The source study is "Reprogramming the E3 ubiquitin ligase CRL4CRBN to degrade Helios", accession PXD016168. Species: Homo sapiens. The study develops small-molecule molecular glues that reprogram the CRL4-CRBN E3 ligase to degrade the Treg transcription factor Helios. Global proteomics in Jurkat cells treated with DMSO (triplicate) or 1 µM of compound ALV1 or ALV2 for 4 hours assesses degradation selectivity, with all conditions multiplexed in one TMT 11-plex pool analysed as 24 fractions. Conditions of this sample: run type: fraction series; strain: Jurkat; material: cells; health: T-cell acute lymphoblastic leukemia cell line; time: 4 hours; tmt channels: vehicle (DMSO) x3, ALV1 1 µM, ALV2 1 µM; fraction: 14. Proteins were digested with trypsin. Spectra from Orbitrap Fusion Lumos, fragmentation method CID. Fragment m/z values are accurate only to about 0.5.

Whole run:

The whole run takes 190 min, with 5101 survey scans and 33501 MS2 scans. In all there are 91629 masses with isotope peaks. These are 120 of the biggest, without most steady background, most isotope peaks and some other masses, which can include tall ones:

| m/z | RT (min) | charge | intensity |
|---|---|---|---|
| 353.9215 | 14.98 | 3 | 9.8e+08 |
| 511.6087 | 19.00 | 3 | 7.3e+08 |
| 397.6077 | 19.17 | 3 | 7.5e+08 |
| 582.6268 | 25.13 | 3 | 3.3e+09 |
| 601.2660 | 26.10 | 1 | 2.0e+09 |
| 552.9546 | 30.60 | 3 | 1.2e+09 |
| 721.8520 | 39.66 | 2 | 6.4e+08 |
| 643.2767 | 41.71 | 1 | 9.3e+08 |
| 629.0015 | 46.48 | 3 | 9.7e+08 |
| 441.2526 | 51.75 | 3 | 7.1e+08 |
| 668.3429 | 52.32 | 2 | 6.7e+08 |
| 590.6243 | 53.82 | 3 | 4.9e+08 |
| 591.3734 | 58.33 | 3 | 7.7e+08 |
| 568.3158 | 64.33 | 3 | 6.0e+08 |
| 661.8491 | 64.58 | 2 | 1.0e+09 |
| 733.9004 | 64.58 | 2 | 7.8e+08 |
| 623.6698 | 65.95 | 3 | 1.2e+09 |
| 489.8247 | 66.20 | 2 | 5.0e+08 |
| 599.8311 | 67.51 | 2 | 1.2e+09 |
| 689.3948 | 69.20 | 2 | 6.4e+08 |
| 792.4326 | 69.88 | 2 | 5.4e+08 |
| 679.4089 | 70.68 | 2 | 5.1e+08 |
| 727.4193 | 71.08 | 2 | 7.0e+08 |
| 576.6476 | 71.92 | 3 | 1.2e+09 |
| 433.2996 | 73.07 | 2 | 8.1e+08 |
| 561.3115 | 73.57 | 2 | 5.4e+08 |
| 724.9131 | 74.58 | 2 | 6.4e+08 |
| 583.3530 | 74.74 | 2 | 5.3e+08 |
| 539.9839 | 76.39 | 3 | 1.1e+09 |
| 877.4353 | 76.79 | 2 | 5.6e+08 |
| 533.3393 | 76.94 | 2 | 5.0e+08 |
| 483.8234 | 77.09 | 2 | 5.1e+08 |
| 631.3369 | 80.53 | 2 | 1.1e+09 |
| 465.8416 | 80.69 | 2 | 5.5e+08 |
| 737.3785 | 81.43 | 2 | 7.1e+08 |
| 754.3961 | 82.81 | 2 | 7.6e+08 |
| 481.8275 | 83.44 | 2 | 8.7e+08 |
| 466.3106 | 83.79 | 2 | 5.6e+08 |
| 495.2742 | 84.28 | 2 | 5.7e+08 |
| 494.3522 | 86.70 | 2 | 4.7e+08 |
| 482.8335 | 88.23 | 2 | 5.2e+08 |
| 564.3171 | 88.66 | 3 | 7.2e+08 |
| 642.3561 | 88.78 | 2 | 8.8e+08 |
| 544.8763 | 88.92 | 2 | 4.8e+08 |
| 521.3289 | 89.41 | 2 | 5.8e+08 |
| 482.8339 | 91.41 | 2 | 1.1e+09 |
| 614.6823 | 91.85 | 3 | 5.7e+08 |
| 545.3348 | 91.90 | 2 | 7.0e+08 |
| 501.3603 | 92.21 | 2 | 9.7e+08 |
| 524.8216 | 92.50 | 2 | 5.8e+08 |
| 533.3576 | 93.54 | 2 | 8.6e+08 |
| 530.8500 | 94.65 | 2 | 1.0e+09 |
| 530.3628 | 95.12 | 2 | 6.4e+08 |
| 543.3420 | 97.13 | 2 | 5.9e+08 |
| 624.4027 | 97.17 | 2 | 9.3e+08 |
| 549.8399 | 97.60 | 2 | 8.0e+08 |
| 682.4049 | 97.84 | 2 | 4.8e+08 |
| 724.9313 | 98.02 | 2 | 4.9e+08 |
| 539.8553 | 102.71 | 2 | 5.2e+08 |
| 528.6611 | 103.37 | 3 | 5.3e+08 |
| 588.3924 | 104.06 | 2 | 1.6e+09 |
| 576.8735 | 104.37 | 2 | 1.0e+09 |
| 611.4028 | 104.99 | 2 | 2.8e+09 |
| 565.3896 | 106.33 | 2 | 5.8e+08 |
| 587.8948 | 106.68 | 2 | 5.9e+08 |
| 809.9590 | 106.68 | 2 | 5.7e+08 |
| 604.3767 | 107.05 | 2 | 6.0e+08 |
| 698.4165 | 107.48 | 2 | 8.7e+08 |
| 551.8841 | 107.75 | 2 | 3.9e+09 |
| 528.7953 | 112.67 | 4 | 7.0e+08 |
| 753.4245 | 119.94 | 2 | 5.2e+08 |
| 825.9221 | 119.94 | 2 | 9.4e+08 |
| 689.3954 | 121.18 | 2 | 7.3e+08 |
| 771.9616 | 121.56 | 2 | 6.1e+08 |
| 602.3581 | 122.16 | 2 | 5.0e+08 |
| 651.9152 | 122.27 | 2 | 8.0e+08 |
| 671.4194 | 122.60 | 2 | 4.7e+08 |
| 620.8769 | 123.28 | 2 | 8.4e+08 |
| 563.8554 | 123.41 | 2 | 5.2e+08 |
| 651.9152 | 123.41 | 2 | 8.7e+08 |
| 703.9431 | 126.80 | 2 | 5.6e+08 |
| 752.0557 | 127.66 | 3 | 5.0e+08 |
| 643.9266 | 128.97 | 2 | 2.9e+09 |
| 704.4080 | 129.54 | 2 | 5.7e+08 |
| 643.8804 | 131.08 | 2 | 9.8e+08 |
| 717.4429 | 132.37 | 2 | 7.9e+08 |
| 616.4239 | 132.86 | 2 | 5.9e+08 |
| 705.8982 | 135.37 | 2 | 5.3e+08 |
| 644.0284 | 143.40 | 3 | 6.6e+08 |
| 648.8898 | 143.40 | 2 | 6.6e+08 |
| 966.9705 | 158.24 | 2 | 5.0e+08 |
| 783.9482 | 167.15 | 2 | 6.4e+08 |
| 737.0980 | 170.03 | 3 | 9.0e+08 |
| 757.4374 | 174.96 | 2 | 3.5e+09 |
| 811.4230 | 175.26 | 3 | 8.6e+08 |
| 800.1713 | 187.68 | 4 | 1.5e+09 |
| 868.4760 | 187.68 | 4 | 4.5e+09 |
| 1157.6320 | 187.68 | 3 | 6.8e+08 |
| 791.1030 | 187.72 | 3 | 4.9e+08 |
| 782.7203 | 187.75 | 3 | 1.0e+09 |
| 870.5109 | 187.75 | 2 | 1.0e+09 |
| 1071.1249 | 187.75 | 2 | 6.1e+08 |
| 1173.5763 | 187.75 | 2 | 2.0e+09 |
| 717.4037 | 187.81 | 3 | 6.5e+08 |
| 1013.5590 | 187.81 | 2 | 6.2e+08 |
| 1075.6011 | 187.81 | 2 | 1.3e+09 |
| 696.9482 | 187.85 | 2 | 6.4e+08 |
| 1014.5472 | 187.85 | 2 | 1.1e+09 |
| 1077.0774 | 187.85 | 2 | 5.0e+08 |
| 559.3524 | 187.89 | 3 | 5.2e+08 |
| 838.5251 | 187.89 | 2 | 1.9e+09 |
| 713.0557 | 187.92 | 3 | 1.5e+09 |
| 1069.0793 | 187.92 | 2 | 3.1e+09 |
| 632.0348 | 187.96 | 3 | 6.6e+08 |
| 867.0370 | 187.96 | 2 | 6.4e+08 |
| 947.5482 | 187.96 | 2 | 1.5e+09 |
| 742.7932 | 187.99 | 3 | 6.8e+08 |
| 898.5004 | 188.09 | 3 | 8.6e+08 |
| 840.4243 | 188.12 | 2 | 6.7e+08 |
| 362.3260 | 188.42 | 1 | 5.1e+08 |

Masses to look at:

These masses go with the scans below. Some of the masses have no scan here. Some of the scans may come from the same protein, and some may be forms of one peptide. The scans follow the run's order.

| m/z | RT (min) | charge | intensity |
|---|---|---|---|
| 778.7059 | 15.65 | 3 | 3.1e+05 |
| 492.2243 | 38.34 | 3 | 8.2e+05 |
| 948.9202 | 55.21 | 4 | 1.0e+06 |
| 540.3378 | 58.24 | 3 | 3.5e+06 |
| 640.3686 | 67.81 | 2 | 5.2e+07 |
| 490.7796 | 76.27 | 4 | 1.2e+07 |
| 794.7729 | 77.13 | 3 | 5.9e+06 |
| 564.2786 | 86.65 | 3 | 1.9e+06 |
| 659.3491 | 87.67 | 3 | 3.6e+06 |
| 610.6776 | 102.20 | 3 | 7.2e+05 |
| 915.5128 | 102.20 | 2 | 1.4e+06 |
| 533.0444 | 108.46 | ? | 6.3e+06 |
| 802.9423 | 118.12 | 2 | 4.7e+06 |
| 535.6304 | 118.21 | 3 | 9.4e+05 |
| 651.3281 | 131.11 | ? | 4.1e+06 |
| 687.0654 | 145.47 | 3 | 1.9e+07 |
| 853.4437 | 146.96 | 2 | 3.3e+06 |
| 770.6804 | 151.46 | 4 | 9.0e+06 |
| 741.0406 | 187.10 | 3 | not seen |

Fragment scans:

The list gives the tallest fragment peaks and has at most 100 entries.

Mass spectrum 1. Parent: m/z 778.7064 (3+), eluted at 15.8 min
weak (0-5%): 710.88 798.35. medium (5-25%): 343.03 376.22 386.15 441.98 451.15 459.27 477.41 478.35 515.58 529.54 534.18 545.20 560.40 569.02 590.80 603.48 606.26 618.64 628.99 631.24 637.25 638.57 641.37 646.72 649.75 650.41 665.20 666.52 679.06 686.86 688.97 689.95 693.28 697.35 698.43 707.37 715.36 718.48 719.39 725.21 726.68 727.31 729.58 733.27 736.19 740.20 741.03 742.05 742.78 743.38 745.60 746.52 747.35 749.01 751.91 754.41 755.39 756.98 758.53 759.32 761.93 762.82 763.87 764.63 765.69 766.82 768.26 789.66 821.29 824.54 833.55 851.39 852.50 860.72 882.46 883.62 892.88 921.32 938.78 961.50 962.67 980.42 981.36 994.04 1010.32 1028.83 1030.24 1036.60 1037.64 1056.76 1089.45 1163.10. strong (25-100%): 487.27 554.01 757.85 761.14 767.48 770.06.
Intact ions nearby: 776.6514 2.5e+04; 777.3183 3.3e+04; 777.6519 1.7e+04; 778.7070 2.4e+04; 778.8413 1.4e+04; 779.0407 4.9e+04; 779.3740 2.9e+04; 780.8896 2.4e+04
Explained peaks: y1 (376.22), y2-H2O (459.27), y2 (477.41), y3 (606.26), b4 (631.24), y10^2 or b10^2 (649.75), y11^2 (698.43), y4 (707.37), y12^2 (727.31), b12^2 (742.78), y6 (851.39), y14^2 (852.50), b6 (882.46), y7-H2O (961.50)
Best hit: [TMT6plex]-ANSEHNGPM[Oxidation]DGQSGTETK[TMT6plex] [very strong]
Protein: Heat shock 70 kDa protein 4L (HSPA4L, O95757)

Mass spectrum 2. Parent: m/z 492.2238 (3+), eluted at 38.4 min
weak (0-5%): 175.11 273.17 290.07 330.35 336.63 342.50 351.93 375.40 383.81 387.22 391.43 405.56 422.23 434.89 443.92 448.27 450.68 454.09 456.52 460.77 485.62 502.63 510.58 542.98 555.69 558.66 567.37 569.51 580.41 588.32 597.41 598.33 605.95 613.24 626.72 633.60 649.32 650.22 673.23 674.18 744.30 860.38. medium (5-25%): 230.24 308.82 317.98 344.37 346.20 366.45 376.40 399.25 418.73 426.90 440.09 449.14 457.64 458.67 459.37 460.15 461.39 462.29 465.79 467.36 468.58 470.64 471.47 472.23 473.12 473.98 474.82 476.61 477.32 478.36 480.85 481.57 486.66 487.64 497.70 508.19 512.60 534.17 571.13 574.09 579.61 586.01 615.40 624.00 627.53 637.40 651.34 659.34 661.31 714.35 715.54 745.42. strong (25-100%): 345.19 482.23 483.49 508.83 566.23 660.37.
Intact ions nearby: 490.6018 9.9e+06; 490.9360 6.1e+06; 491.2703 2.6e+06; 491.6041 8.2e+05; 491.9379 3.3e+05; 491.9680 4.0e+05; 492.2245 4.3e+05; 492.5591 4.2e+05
Explained peaks: y1 (175.11), b3^2 (308.82), b1 (345.19), b4^2 (366.45), b5^2 (440.09), b2 (460.15), y3 (482.23), b6^2 (497.70), y8^2 (566.23), b7^2 (571.13), y5 (744.30)
Best hit: [TMT6plex]-DDRDFDFC[Carbamidomethyl]R [moderate]
Protein: SR-related and CTD-associated factor 8 (SCAF8, Q9UPN6), if the peptide is right

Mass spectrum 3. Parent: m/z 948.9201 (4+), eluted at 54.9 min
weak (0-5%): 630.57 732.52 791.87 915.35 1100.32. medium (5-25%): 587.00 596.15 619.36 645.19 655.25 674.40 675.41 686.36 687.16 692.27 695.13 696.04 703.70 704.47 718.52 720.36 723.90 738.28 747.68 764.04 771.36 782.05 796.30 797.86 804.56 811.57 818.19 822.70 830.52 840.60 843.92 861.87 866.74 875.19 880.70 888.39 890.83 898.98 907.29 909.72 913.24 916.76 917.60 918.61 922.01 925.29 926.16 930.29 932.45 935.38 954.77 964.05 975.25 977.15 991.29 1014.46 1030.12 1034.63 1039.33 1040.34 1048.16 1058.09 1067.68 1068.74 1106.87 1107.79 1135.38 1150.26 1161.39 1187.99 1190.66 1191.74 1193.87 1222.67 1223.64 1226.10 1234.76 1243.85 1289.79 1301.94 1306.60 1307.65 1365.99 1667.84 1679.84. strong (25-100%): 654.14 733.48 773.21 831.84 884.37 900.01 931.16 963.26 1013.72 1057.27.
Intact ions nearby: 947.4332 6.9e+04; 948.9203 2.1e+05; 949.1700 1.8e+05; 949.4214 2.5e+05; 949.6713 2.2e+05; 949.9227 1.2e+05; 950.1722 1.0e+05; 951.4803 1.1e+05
Explained peaks: y6 (720.36), b5 (733.48), b6 (804.56), b16^2 (884.37), b7 (918.61), y18^2 (1013.72), y19^2 (1057.27), b10 (1190.66), b23^2 (1243.85), y24^2 (1301.94), y11 (1307.65), b15 (1679.84)
Best hit: [TMT6plex]-SETSVANGSQSESSVSTPSASFEPNN[Deamidated]TC[Carbamidomethyl]ENSQSR [very weak]; [TMT6plex]-SETSVANGSQSESSVSTPSASFEPN[Deamidated]NTC[Carbamidomethyl]ENSQSR [very weak]; [TMT6plex]-SETSVAN[Deamidated]GSQSESSVSTPSASFEPNNTC[Carbamidomethyl]ENSQSR [very weak]; [TMT6plex]-SETSVANGSQ[Deamidated]SESSVSTPSASFEPNNTC[Carbamidomethyl]ENSQSR [very weak]
The doubt is over which residue is modified.
Protein: UBX domain-containing protein 4 (UBXN4, Q92575)

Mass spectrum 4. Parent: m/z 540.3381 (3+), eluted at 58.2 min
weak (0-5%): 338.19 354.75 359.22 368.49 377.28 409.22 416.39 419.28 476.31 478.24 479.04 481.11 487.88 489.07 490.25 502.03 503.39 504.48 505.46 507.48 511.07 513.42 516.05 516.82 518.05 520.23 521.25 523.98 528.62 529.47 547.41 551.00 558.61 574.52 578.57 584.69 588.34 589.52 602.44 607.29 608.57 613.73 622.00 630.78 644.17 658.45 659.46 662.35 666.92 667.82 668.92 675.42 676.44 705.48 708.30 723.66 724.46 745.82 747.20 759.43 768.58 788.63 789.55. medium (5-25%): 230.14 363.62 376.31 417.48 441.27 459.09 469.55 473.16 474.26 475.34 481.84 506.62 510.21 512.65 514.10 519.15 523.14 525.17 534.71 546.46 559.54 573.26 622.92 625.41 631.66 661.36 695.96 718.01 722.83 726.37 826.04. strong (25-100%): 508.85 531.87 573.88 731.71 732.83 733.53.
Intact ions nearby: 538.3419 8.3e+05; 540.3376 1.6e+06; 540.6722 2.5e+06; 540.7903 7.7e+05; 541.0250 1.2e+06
Explained peaks: y1 (376.31), y1+i (377.28), b4^2 (473.16), b2 (474.26), precursor-H2O^3 (534.71), y3 (546.46), y6^2 (573.88), y4 (675.42), y4+i (676.44)
Best hit: [TMT6plex]-EDK[TMT6plex]LEAVK[TMT6plex] [weak]; [TMT6plex]-EDK[TMT6plex]ITTPK[TMT6plex] [very weak]
The fragments do not clearly separate these candidates.

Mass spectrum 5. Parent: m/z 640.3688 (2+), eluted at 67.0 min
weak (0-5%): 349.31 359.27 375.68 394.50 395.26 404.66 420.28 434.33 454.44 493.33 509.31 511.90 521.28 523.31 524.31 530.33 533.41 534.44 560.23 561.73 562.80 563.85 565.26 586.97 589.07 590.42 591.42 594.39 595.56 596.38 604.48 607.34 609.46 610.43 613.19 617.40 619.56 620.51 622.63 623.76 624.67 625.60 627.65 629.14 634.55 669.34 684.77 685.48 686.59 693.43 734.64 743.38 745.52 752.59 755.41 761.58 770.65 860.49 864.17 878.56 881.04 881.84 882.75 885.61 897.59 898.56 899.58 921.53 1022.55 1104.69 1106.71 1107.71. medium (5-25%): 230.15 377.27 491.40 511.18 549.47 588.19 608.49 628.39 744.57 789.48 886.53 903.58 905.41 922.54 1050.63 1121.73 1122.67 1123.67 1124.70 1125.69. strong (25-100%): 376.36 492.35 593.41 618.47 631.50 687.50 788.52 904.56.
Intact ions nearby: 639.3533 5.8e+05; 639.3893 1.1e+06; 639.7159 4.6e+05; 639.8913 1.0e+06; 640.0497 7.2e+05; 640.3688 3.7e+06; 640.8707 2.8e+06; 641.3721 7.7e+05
Explained peaks: a1 (349.31), y1 (376.36), b1 (377.27), y2 (491.40), b2 (492.35), b2+i (493.33), y3 (590.42), b3 (593.41), b3+i (594.39), precursor-H2O^2 (631.50), y4 (687.50), y5 (788.52), y6-H2O (885.61), y6 (903.58), b6 (904.56), b6+i (905.41)
Best hit: [TMT6plex]-FDTPVDK[TMT6plex] [very strong]
Protein: Transcription initiation factor IIB (GTF2B, Q00403)

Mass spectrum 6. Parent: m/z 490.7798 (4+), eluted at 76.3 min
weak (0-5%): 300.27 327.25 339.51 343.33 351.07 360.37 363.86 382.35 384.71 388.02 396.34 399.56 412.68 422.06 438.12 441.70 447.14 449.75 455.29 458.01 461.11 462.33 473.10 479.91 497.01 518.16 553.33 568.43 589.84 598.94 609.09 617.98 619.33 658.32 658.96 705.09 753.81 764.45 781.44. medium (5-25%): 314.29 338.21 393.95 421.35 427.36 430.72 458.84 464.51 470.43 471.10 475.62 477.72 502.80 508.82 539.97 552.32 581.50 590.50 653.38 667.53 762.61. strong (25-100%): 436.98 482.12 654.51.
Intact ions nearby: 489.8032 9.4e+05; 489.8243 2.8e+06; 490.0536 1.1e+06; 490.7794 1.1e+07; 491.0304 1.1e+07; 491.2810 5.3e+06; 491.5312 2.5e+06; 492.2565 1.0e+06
Explained peaks: y2 (338.21), b1 (343.33), b8^3 (393.95), b9^3 or y3 (436.98), b10^3 (470.43), b11^3 (508.82), y9^2 or b7^2 (539.97), y4 (552.32), y4+i (553.33), b8-H2O^2 (581.50), b8^2 (590.50), y10^2 (617.98), y5 (653.38), b9^2 (654.51), y11^2 (667.53), b10^2 (705.09), b11^2 (762.61)
Best hit: [TMT6plex]-LFHVRPVTQTDVYR [very strong]
Protein: Rho-associated protein kinase 2 (ROCK2, O75116)

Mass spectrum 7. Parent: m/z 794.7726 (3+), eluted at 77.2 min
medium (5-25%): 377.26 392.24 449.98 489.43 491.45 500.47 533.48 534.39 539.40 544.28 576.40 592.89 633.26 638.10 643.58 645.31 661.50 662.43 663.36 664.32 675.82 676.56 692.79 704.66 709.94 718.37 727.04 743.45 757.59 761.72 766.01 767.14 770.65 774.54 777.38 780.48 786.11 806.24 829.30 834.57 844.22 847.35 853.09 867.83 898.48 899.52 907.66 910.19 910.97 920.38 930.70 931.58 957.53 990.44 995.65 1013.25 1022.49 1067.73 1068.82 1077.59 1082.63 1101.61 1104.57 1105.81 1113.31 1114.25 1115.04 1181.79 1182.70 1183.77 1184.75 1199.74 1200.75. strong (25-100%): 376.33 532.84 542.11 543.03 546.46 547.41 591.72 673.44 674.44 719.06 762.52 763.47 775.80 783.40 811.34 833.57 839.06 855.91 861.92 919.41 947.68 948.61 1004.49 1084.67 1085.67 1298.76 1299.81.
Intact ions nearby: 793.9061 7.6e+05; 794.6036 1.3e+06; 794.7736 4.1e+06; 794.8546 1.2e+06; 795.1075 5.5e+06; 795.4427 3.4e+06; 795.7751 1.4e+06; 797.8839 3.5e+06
Explained peaks: y1 (376.33), y1+i (377.26), y2 (489.43), y8^2 (543.03), b3 (544.28), y3 (546.46), y3+i (547.41), y4 (661.50), y4+i (662.43), b4 (673.44), b4+i (674.44), b11^2 (718.37), y5 (762.52), y5+i (763.47), b12^2 (775.80), b13^2 (811.34), y6 (833.57), y6+i (834.57), y14^2 (855.91), b6 (898.48), y7 or b16^2 (947.68), b17^2 (1004.49), y8-NH3 (1067.73), b8-H2O (1082.63), y8 (1084.67), y8+i (1085.67), b9-H2O (1181.79), b9-NH3 (1182.70), y9 (1183.77), b9 (1199.74), b9+i (1200.75), b10 (1298.76), b10+i (1299.81)
Best hit: [TMT6plex]-NSLEPQTTVVHNATDGIK[TMT6plex] [very strong]
Protein: Isoform 9 of Calcium/calmodulin-dependent protein kinase type II subunit gamma (CAMK2G, Q13555-9)

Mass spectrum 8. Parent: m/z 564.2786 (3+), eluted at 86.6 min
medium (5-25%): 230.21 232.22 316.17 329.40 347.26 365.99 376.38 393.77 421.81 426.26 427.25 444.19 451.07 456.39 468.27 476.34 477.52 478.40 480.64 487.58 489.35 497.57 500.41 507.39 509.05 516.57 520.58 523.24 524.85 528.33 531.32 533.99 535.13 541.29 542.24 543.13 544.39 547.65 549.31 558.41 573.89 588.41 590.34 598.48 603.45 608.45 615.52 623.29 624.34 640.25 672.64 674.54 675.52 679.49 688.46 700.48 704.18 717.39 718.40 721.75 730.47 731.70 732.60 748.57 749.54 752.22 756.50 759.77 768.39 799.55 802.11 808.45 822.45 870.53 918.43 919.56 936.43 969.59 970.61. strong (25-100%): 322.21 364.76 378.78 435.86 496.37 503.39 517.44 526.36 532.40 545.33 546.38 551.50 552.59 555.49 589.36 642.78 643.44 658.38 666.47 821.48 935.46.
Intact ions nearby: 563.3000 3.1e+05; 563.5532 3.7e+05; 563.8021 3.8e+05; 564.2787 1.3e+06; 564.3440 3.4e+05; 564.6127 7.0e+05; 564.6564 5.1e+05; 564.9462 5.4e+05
Explained peaks: y2 (316.17), b3^2 (322.21), b4^2 (378.78), y3-H2O (426.26), b5^2 (435.86), y3 (444.19), b2 (496.37), b2+i (497.57), b6^2 (517.44), y8^2 (524.85), y4 (545.33), y4+i (546.38), precursor-H2O^3 (558.41), b7^2 (573.89), y9^2 (598.48), b8-H2O^2 or a3 (615.52), b8^2 (624.34), b3 (643.44), y5 (658.38), b9^2 (688.46), b4 (756.50), b10^2 (768.39), y6 (821.48), y6+i (822.45), b5 (870.53), y7-NH3 (918.43), y7 (935.46), y7+i (936.43)
Best hit: [TMT6plex]-EHFINYLTQC[Carbamidomethyl]H [very strong]
Protein: Immunoglobulin-binding protein 1 (IGBP1, P78318)

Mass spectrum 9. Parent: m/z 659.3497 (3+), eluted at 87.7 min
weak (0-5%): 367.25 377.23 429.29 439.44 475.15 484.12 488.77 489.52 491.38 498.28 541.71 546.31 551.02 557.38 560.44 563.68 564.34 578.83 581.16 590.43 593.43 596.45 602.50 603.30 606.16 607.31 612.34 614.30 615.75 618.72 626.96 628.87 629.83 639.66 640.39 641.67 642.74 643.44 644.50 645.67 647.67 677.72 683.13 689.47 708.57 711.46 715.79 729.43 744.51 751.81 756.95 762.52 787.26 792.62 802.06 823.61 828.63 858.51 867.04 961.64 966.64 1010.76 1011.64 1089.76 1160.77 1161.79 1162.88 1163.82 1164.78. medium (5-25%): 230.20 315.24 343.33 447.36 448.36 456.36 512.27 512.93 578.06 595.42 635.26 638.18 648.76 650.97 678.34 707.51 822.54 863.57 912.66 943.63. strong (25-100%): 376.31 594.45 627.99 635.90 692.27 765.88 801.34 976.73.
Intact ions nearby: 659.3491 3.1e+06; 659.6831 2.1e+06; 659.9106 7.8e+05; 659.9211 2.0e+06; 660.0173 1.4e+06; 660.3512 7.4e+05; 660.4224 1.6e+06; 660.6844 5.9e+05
Explained peaks: y1 (376.31), y1+i (377.23), y2 (447.36), b8^2 (512.27), b9^2 (578.06), y3 (594.45), y3+i (595.42), b10^2 (635.26), y10^2 (648.76), y11^2 or b11^2 (692.27), y4 (707.51), y4+i (708.57), b13^2 (801.34), y5 (822.54)
Best hit: [TMT6plex]-HPESNTAGMDIFAK[TMT6plex] [very strong]
Protein: Chloride intracellular channel protein 4 (CLIC4, Q9Y696)

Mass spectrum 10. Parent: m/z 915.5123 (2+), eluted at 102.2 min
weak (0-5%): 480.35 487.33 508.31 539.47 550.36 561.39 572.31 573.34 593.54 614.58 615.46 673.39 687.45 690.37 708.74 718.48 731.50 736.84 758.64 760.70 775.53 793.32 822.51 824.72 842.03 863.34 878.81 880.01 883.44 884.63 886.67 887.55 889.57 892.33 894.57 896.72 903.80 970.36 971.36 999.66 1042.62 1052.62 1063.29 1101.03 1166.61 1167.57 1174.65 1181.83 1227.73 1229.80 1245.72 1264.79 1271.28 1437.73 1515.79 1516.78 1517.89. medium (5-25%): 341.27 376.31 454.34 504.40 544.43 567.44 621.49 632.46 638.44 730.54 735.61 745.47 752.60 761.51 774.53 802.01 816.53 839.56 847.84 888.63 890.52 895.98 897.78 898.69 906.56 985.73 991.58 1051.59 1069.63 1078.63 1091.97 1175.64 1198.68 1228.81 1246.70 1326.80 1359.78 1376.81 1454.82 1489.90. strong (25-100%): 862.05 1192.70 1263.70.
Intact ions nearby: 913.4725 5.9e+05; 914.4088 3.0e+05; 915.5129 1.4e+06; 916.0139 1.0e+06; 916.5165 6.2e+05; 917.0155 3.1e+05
Explained peaks: b3 (341.27), y1 (376.31), b4 (454.34), y2-NH3 (487.33), y2 (504.40), a5 (539.47), b5-NH3 (550.36), b5 (567.44), b6-NH3 (621.49), y3 (632.46), b6 (638.44), y11^2 (745.47), b7 (752.60), y4 (761.51), y12^2 (802.01), b8-NH3 (822.51), b8 (839.56), y5 (890.52), y6 (991.58), b10-H2O (1051.59), b10 (1069.63), y7 (1078.63), y8-H2O (1174.65), y8-NH3 (1175.64), y8 (1192.70), b11 (1198.68), y9-H2O (1245.72), y9-NH3 (1246.70), y9 (1263.70), y9+i (1264.79), b12 (1326.80), y10-NH3 (1359.78), y10 (1376.81), b13-NH3 (1437.73), b13 (1454.82), y11 (1489.90)
Best hit: NLLLLANSTEEQQK[TMT6plex] [very strong]
Protein: Rho-associated protein kinase 2 (ROCK2, O75116)

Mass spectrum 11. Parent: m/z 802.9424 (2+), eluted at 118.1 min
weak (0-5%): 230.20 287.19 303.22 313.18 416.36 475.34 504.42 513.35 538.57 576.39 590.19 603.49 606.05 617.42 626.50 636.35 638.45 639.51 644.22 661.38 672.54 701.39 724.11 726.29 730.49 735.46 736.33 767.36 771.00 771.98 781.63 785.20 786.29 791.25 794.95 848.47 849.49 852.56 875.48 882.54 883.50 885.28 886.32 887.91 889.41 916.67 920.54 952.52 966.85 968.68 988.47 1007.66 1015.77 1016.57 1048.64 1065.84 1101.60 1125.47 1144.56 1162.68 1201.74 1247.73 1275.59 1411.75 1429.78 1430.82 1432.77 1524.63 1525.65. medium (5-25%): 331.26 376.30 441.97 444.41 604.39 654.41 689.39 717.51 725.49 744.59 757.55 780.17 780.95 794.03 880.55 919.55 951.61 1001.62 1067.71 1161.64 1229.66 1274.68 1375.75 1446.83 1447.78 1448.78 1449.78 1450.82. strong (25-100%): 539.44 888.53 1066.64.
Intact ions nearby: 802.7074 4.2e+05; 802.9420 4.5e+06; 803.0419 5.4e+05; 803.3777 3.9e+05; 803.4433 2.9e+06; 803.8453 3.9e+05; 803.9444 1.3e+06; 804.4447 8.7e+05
Explained peaks: b1 (331.26), y1 (376.30), a2 (416.36), b2 (444.41), y2 (539.44), a3 (576.39), b3 (604.39), y3-H2O (636.35), y3 (654.41), a4 (689.39), b4 (717.51), y4 (725.49), y4+i (726.29), precursor-H2O^2 (794.03), a5 (852.56), b5 (880.55), y5 (888.53), y5+i (889.41), b6 (951.61), b6+i (952.52), y6 (1001.62), b7-H2O (1048.64), b7 (1066.64), b7+i (1067.71), y7-NH3 (1144.56), y7 (1161.64), y7+i (1162.68), b8 (1229.66), y8 (1274.68), y8+i (1275.59)
Best hit: [TMT6plex]-TLC[Carbamidomethyl]IYADYK[TMT6plex] [very strong]
Protein: Anaphase-promoting complex subunit 10 (ANAPC10, Q9UM13)

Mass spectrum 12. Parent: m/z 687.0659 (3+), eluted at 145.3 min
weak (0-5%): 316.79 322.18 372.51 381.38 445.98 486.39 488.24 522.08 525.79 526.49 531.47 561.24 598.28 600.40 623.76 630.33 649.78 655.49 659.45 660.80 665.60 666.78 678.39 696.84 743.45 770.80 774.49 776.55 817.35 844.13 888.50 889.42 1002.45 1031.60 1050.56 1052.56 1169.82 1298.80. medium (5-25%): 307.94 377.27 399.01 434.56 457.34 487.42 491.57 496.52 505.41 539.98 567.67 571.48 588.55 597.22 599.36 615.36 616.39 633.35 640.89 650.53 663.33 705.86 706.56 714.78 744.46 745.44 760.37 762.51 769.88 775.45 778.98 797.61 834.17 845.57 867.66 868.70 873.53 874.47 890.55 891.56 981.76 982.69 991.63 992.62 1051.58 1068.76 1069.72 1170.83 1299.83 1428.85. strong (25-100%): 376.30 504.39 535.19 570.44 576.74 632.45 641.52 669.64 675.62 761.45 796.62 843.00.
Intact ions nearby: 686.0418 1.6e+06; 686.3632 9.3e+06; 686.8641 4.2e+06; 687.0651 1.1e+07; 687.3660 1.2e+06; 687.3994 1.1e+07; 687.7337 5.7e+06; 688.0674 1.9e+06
Compared with scan 10, this peptide measures about 229.17 Da heavier. Shared peaks include scan 10's y1, y2, y3, y4, y5 and y6. Moved by the same mass: that scan's b3 to 570.44, b5 to 796.62, b6 to 867.66, b7 to 981.76, b8 to 1068.76.
Explained peaks: y1 (376.30), y1+i (377.27), b5^2 (399.01), b6^2 (434.56), b2 (457.34), y2-H2O (486.39), y2 (504.39), y2+i (505.41), b8^2 (535.19), y7^2 (539.98), b3 (570.44), b3+i (571.48), b9-H2O^2 (576.74), y3-NH3 (615.36), y3 (632.45), y3+i (633.35), b10-H2O^2 (640.89), b11^2 (714.78), y4-H2O (743.45), y4-NH3 (744.46), y4 (761.45), y4+i (762.51), b5 (796.62), b6 (867.66), y5-NH3 (873.53), y5 (890.55), b7 (981.76), y6 (991.63), b8 (1068.76), b9 (1169.82), b10 (1298.80)
Best hit: [TMT6plex]-NLLLLANSTEEQQK[TMT6plex] [very strong]
Protein: Rho-associated protein kinase 2 (ROCK2, O75116)

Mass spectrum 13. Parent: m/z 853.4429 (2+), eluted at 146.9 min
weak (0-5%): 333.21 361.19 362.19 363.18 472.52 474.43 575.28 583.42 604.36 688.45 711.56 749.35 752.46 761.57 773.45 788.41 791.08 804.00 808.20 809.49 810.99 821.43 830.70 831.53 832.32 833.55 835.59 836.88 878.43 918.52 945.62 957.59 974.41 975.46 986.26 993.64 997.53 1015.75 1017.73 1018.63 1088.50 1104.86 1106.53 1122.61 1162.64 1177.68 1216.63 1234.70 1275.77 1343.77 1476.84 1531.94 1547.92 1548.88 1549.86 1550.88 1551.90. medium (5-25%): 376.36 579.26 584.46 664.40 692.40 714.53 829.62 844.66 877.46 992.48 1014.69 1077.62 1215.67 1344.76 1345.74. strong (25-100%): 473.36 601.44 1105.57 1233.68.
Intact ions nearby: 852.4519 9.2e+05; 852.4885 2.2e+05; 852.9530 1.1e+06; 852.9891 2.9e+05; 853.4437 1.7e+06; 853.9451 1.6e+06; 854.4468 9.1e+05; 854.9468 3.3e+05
Explained peaks: nothing assigned
Best hit: not identified

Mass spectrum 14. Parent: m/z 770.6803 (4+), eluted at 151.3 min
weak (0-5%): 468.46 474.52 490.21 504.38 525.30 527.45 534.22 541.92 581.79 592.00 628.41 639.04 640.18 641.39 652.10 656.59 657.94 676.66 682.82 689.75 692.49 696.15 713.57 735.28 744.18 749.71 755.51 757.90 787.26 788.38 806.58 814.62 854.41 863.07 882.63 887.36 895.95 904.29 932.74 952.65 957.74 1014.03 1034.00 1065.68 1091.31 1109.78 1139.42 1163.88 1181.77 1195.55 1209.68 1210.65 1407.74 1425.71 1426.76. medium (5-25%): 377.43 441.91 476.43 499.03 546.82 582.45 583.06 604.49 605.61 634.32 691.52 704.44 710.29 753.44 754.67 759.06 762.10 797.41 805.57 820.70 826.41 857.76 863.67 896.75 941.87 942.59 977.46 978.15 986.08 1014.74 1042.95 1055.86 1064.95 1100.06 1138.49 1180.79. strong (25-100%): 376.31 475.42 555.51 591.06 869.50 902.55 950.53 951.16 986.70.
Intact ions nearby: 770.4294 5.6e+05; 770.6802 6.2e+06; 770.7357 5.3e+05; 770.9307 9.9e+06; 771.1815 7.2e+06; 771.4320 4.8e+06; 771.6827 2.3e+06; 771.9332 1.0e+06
Explained peaks: y1 (376.31), y1+i (377.43), b6^2 (441.91), y2 (475.42), y2+i (476.43), b8^2 (555.51), b9^2 (591.06), y3 (604.49), y3+i (605.61), b4 (641.39), y4 (691.52), y4+i (692.49), b20^3 (797.41), y5 (805.57), y5+i (806.58), b21^3 or b14-H2O^2 (826.41), b22^3 (869.50), b6 (882.63), y15^2 (950.53), y6 (952.65), b16^2 (957.74), y16^2 (986.08), b18^2 (1064.95), y18^2 (1100.06), b8 (1109.78), b19^2 (1138.49), b9 (1180.79), b9+i (1181.77)
Best hit: [TMT6plex]-KPADLQNLAPGTHPPFITFNSEVK[TMT6plex] [weak]; K[TMT6plex]PADLQNLAPGTHPPFITFNSEVK[TMT6plex] [weak]
The doubt is over which residue is modified.
Protein: Chloride intracellular channel protein 4 (CLIC4, Q9Y696)

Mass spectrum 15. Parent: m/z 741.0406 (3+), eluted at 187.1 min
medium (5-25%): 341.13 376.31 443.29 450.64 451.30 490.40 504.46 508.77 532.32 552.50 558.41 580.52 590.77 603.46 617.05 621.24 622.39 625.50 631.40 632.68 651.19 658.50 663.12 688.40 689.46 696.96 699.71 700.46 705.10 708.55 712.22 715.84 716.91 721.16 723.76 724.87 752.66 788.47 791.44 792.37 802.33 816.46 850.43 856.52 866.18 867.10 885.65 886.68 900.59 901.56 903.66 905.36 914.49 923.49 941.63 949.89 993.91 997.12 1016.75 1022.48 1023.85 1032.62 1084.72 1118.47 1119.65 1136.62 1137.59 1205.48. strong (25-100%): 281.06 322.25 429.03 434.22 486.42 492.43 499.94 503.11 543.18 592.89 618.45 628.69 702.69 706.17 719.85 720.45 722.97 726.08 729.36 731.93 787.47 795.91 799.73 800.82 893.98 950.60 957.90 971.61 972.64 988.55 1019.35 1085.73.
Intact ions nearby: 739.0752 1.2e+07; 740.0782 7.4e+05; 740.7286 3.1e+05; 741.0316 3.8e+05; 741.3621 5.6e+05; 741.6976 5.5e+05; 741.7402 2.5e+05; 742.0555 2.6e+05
Explained peaks: nothing assigned
Best hit: unassigned

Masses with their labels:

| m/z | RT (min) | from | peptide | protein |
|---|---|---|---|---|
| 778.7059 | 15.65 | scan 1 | [TMT6plex]-ANSEHNGPM[Oxidation]DGQSGTETK[TMT6plex] | HSPA4L |
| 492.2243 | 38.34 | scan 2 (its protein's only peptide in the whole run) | [TMT6plex]-DDRDFDFC[Carbamidomethyl]R (uncertain) | SCAF8, if the peptide is right (rests on one peptide) |
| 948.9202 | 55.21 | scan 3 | [TMT6plex]-SETSVANGSQSESSVSTPSASFEPNN[Deamidated]TC[Carbamidomethyl]ENSQSR (site uncertain) | UBXN4 |
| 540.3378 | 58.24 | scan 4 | [TMT6plex]-EDK[TMT6plex]LEAVK[TMT6plex] (uncertain) | - |
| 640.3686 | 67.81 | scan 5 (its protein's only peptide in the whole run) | [TMT6plex]-FDTPVDK[TMT6plex] | GTF2B (rests on one peptide) |
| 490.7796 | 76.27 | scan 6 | [TMT6plex]-LFHVRPVTQTDVYR | ROCK2 |
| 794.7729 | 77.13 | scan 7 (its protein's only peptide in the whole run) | [TMT6plex]-NSLEPQTTVVHNATDGIK[TMT6plex] | CAMK2G (rests on one peptide) |
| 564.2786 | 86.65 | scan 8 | [TMT6plex]-EHFINYLTQC[Carbamidomethyl]H | IGBP1 |
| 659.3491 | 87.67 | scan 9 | [TMT6plex]-HPESNTAGMDIFAK[TMT6plex] | CLIC4 |
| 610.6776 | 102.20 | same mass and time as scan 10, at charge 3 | NLLLLANSTEEQQK[TMT6plex] | ROCK2 |
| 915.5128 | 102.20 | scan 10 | NLLLLANSTEEQQK[TMT6plex] | ROCK2 |
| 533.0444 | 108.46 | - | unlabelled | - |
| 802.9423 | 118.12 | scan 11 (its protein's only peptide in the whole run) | [TMT6plex]-TLC[Carbamidomethyl]IYADYK[TMT6plex] | ANAPC10 (rests on one peptide) |
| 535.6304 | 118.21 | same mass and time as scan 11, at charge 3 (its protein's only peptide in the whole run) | [TMT6plex]-TLC[Carbamidomethyl]IYADYK[TMT6plex] | ANAPC10 (rests on one peptide) |
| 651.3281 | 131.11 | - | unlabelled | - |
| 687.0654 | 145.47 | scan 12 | [TMT6plex]-NLLLLANSTEEQQK[TMT6plex] | ROCK2 |
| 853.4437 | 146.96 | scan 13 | unlabelled | - |
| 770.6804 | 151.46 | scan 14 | [TMT6plex]-KPADLQNLAPGTHPPFITFNSEVK[TMT6plex] (site uncertain) | CLIC4 |
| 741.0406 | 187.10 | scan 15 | unlabelled | - |

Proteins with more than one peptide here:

- Scans 6, 10 and 12: 2 peptides of Rho-associated protein kinase 2 (ROCK2, O75116). These scans cover residues 1205-1218 and 1326-1339 of its 1388 residues.
- Scans 9 and 14: 2 peptides of Chloride intracellular channel protein 4 (CLIC4, Q9Y696). These scans cover residues 62-85 and 111-124 of its 253 residues.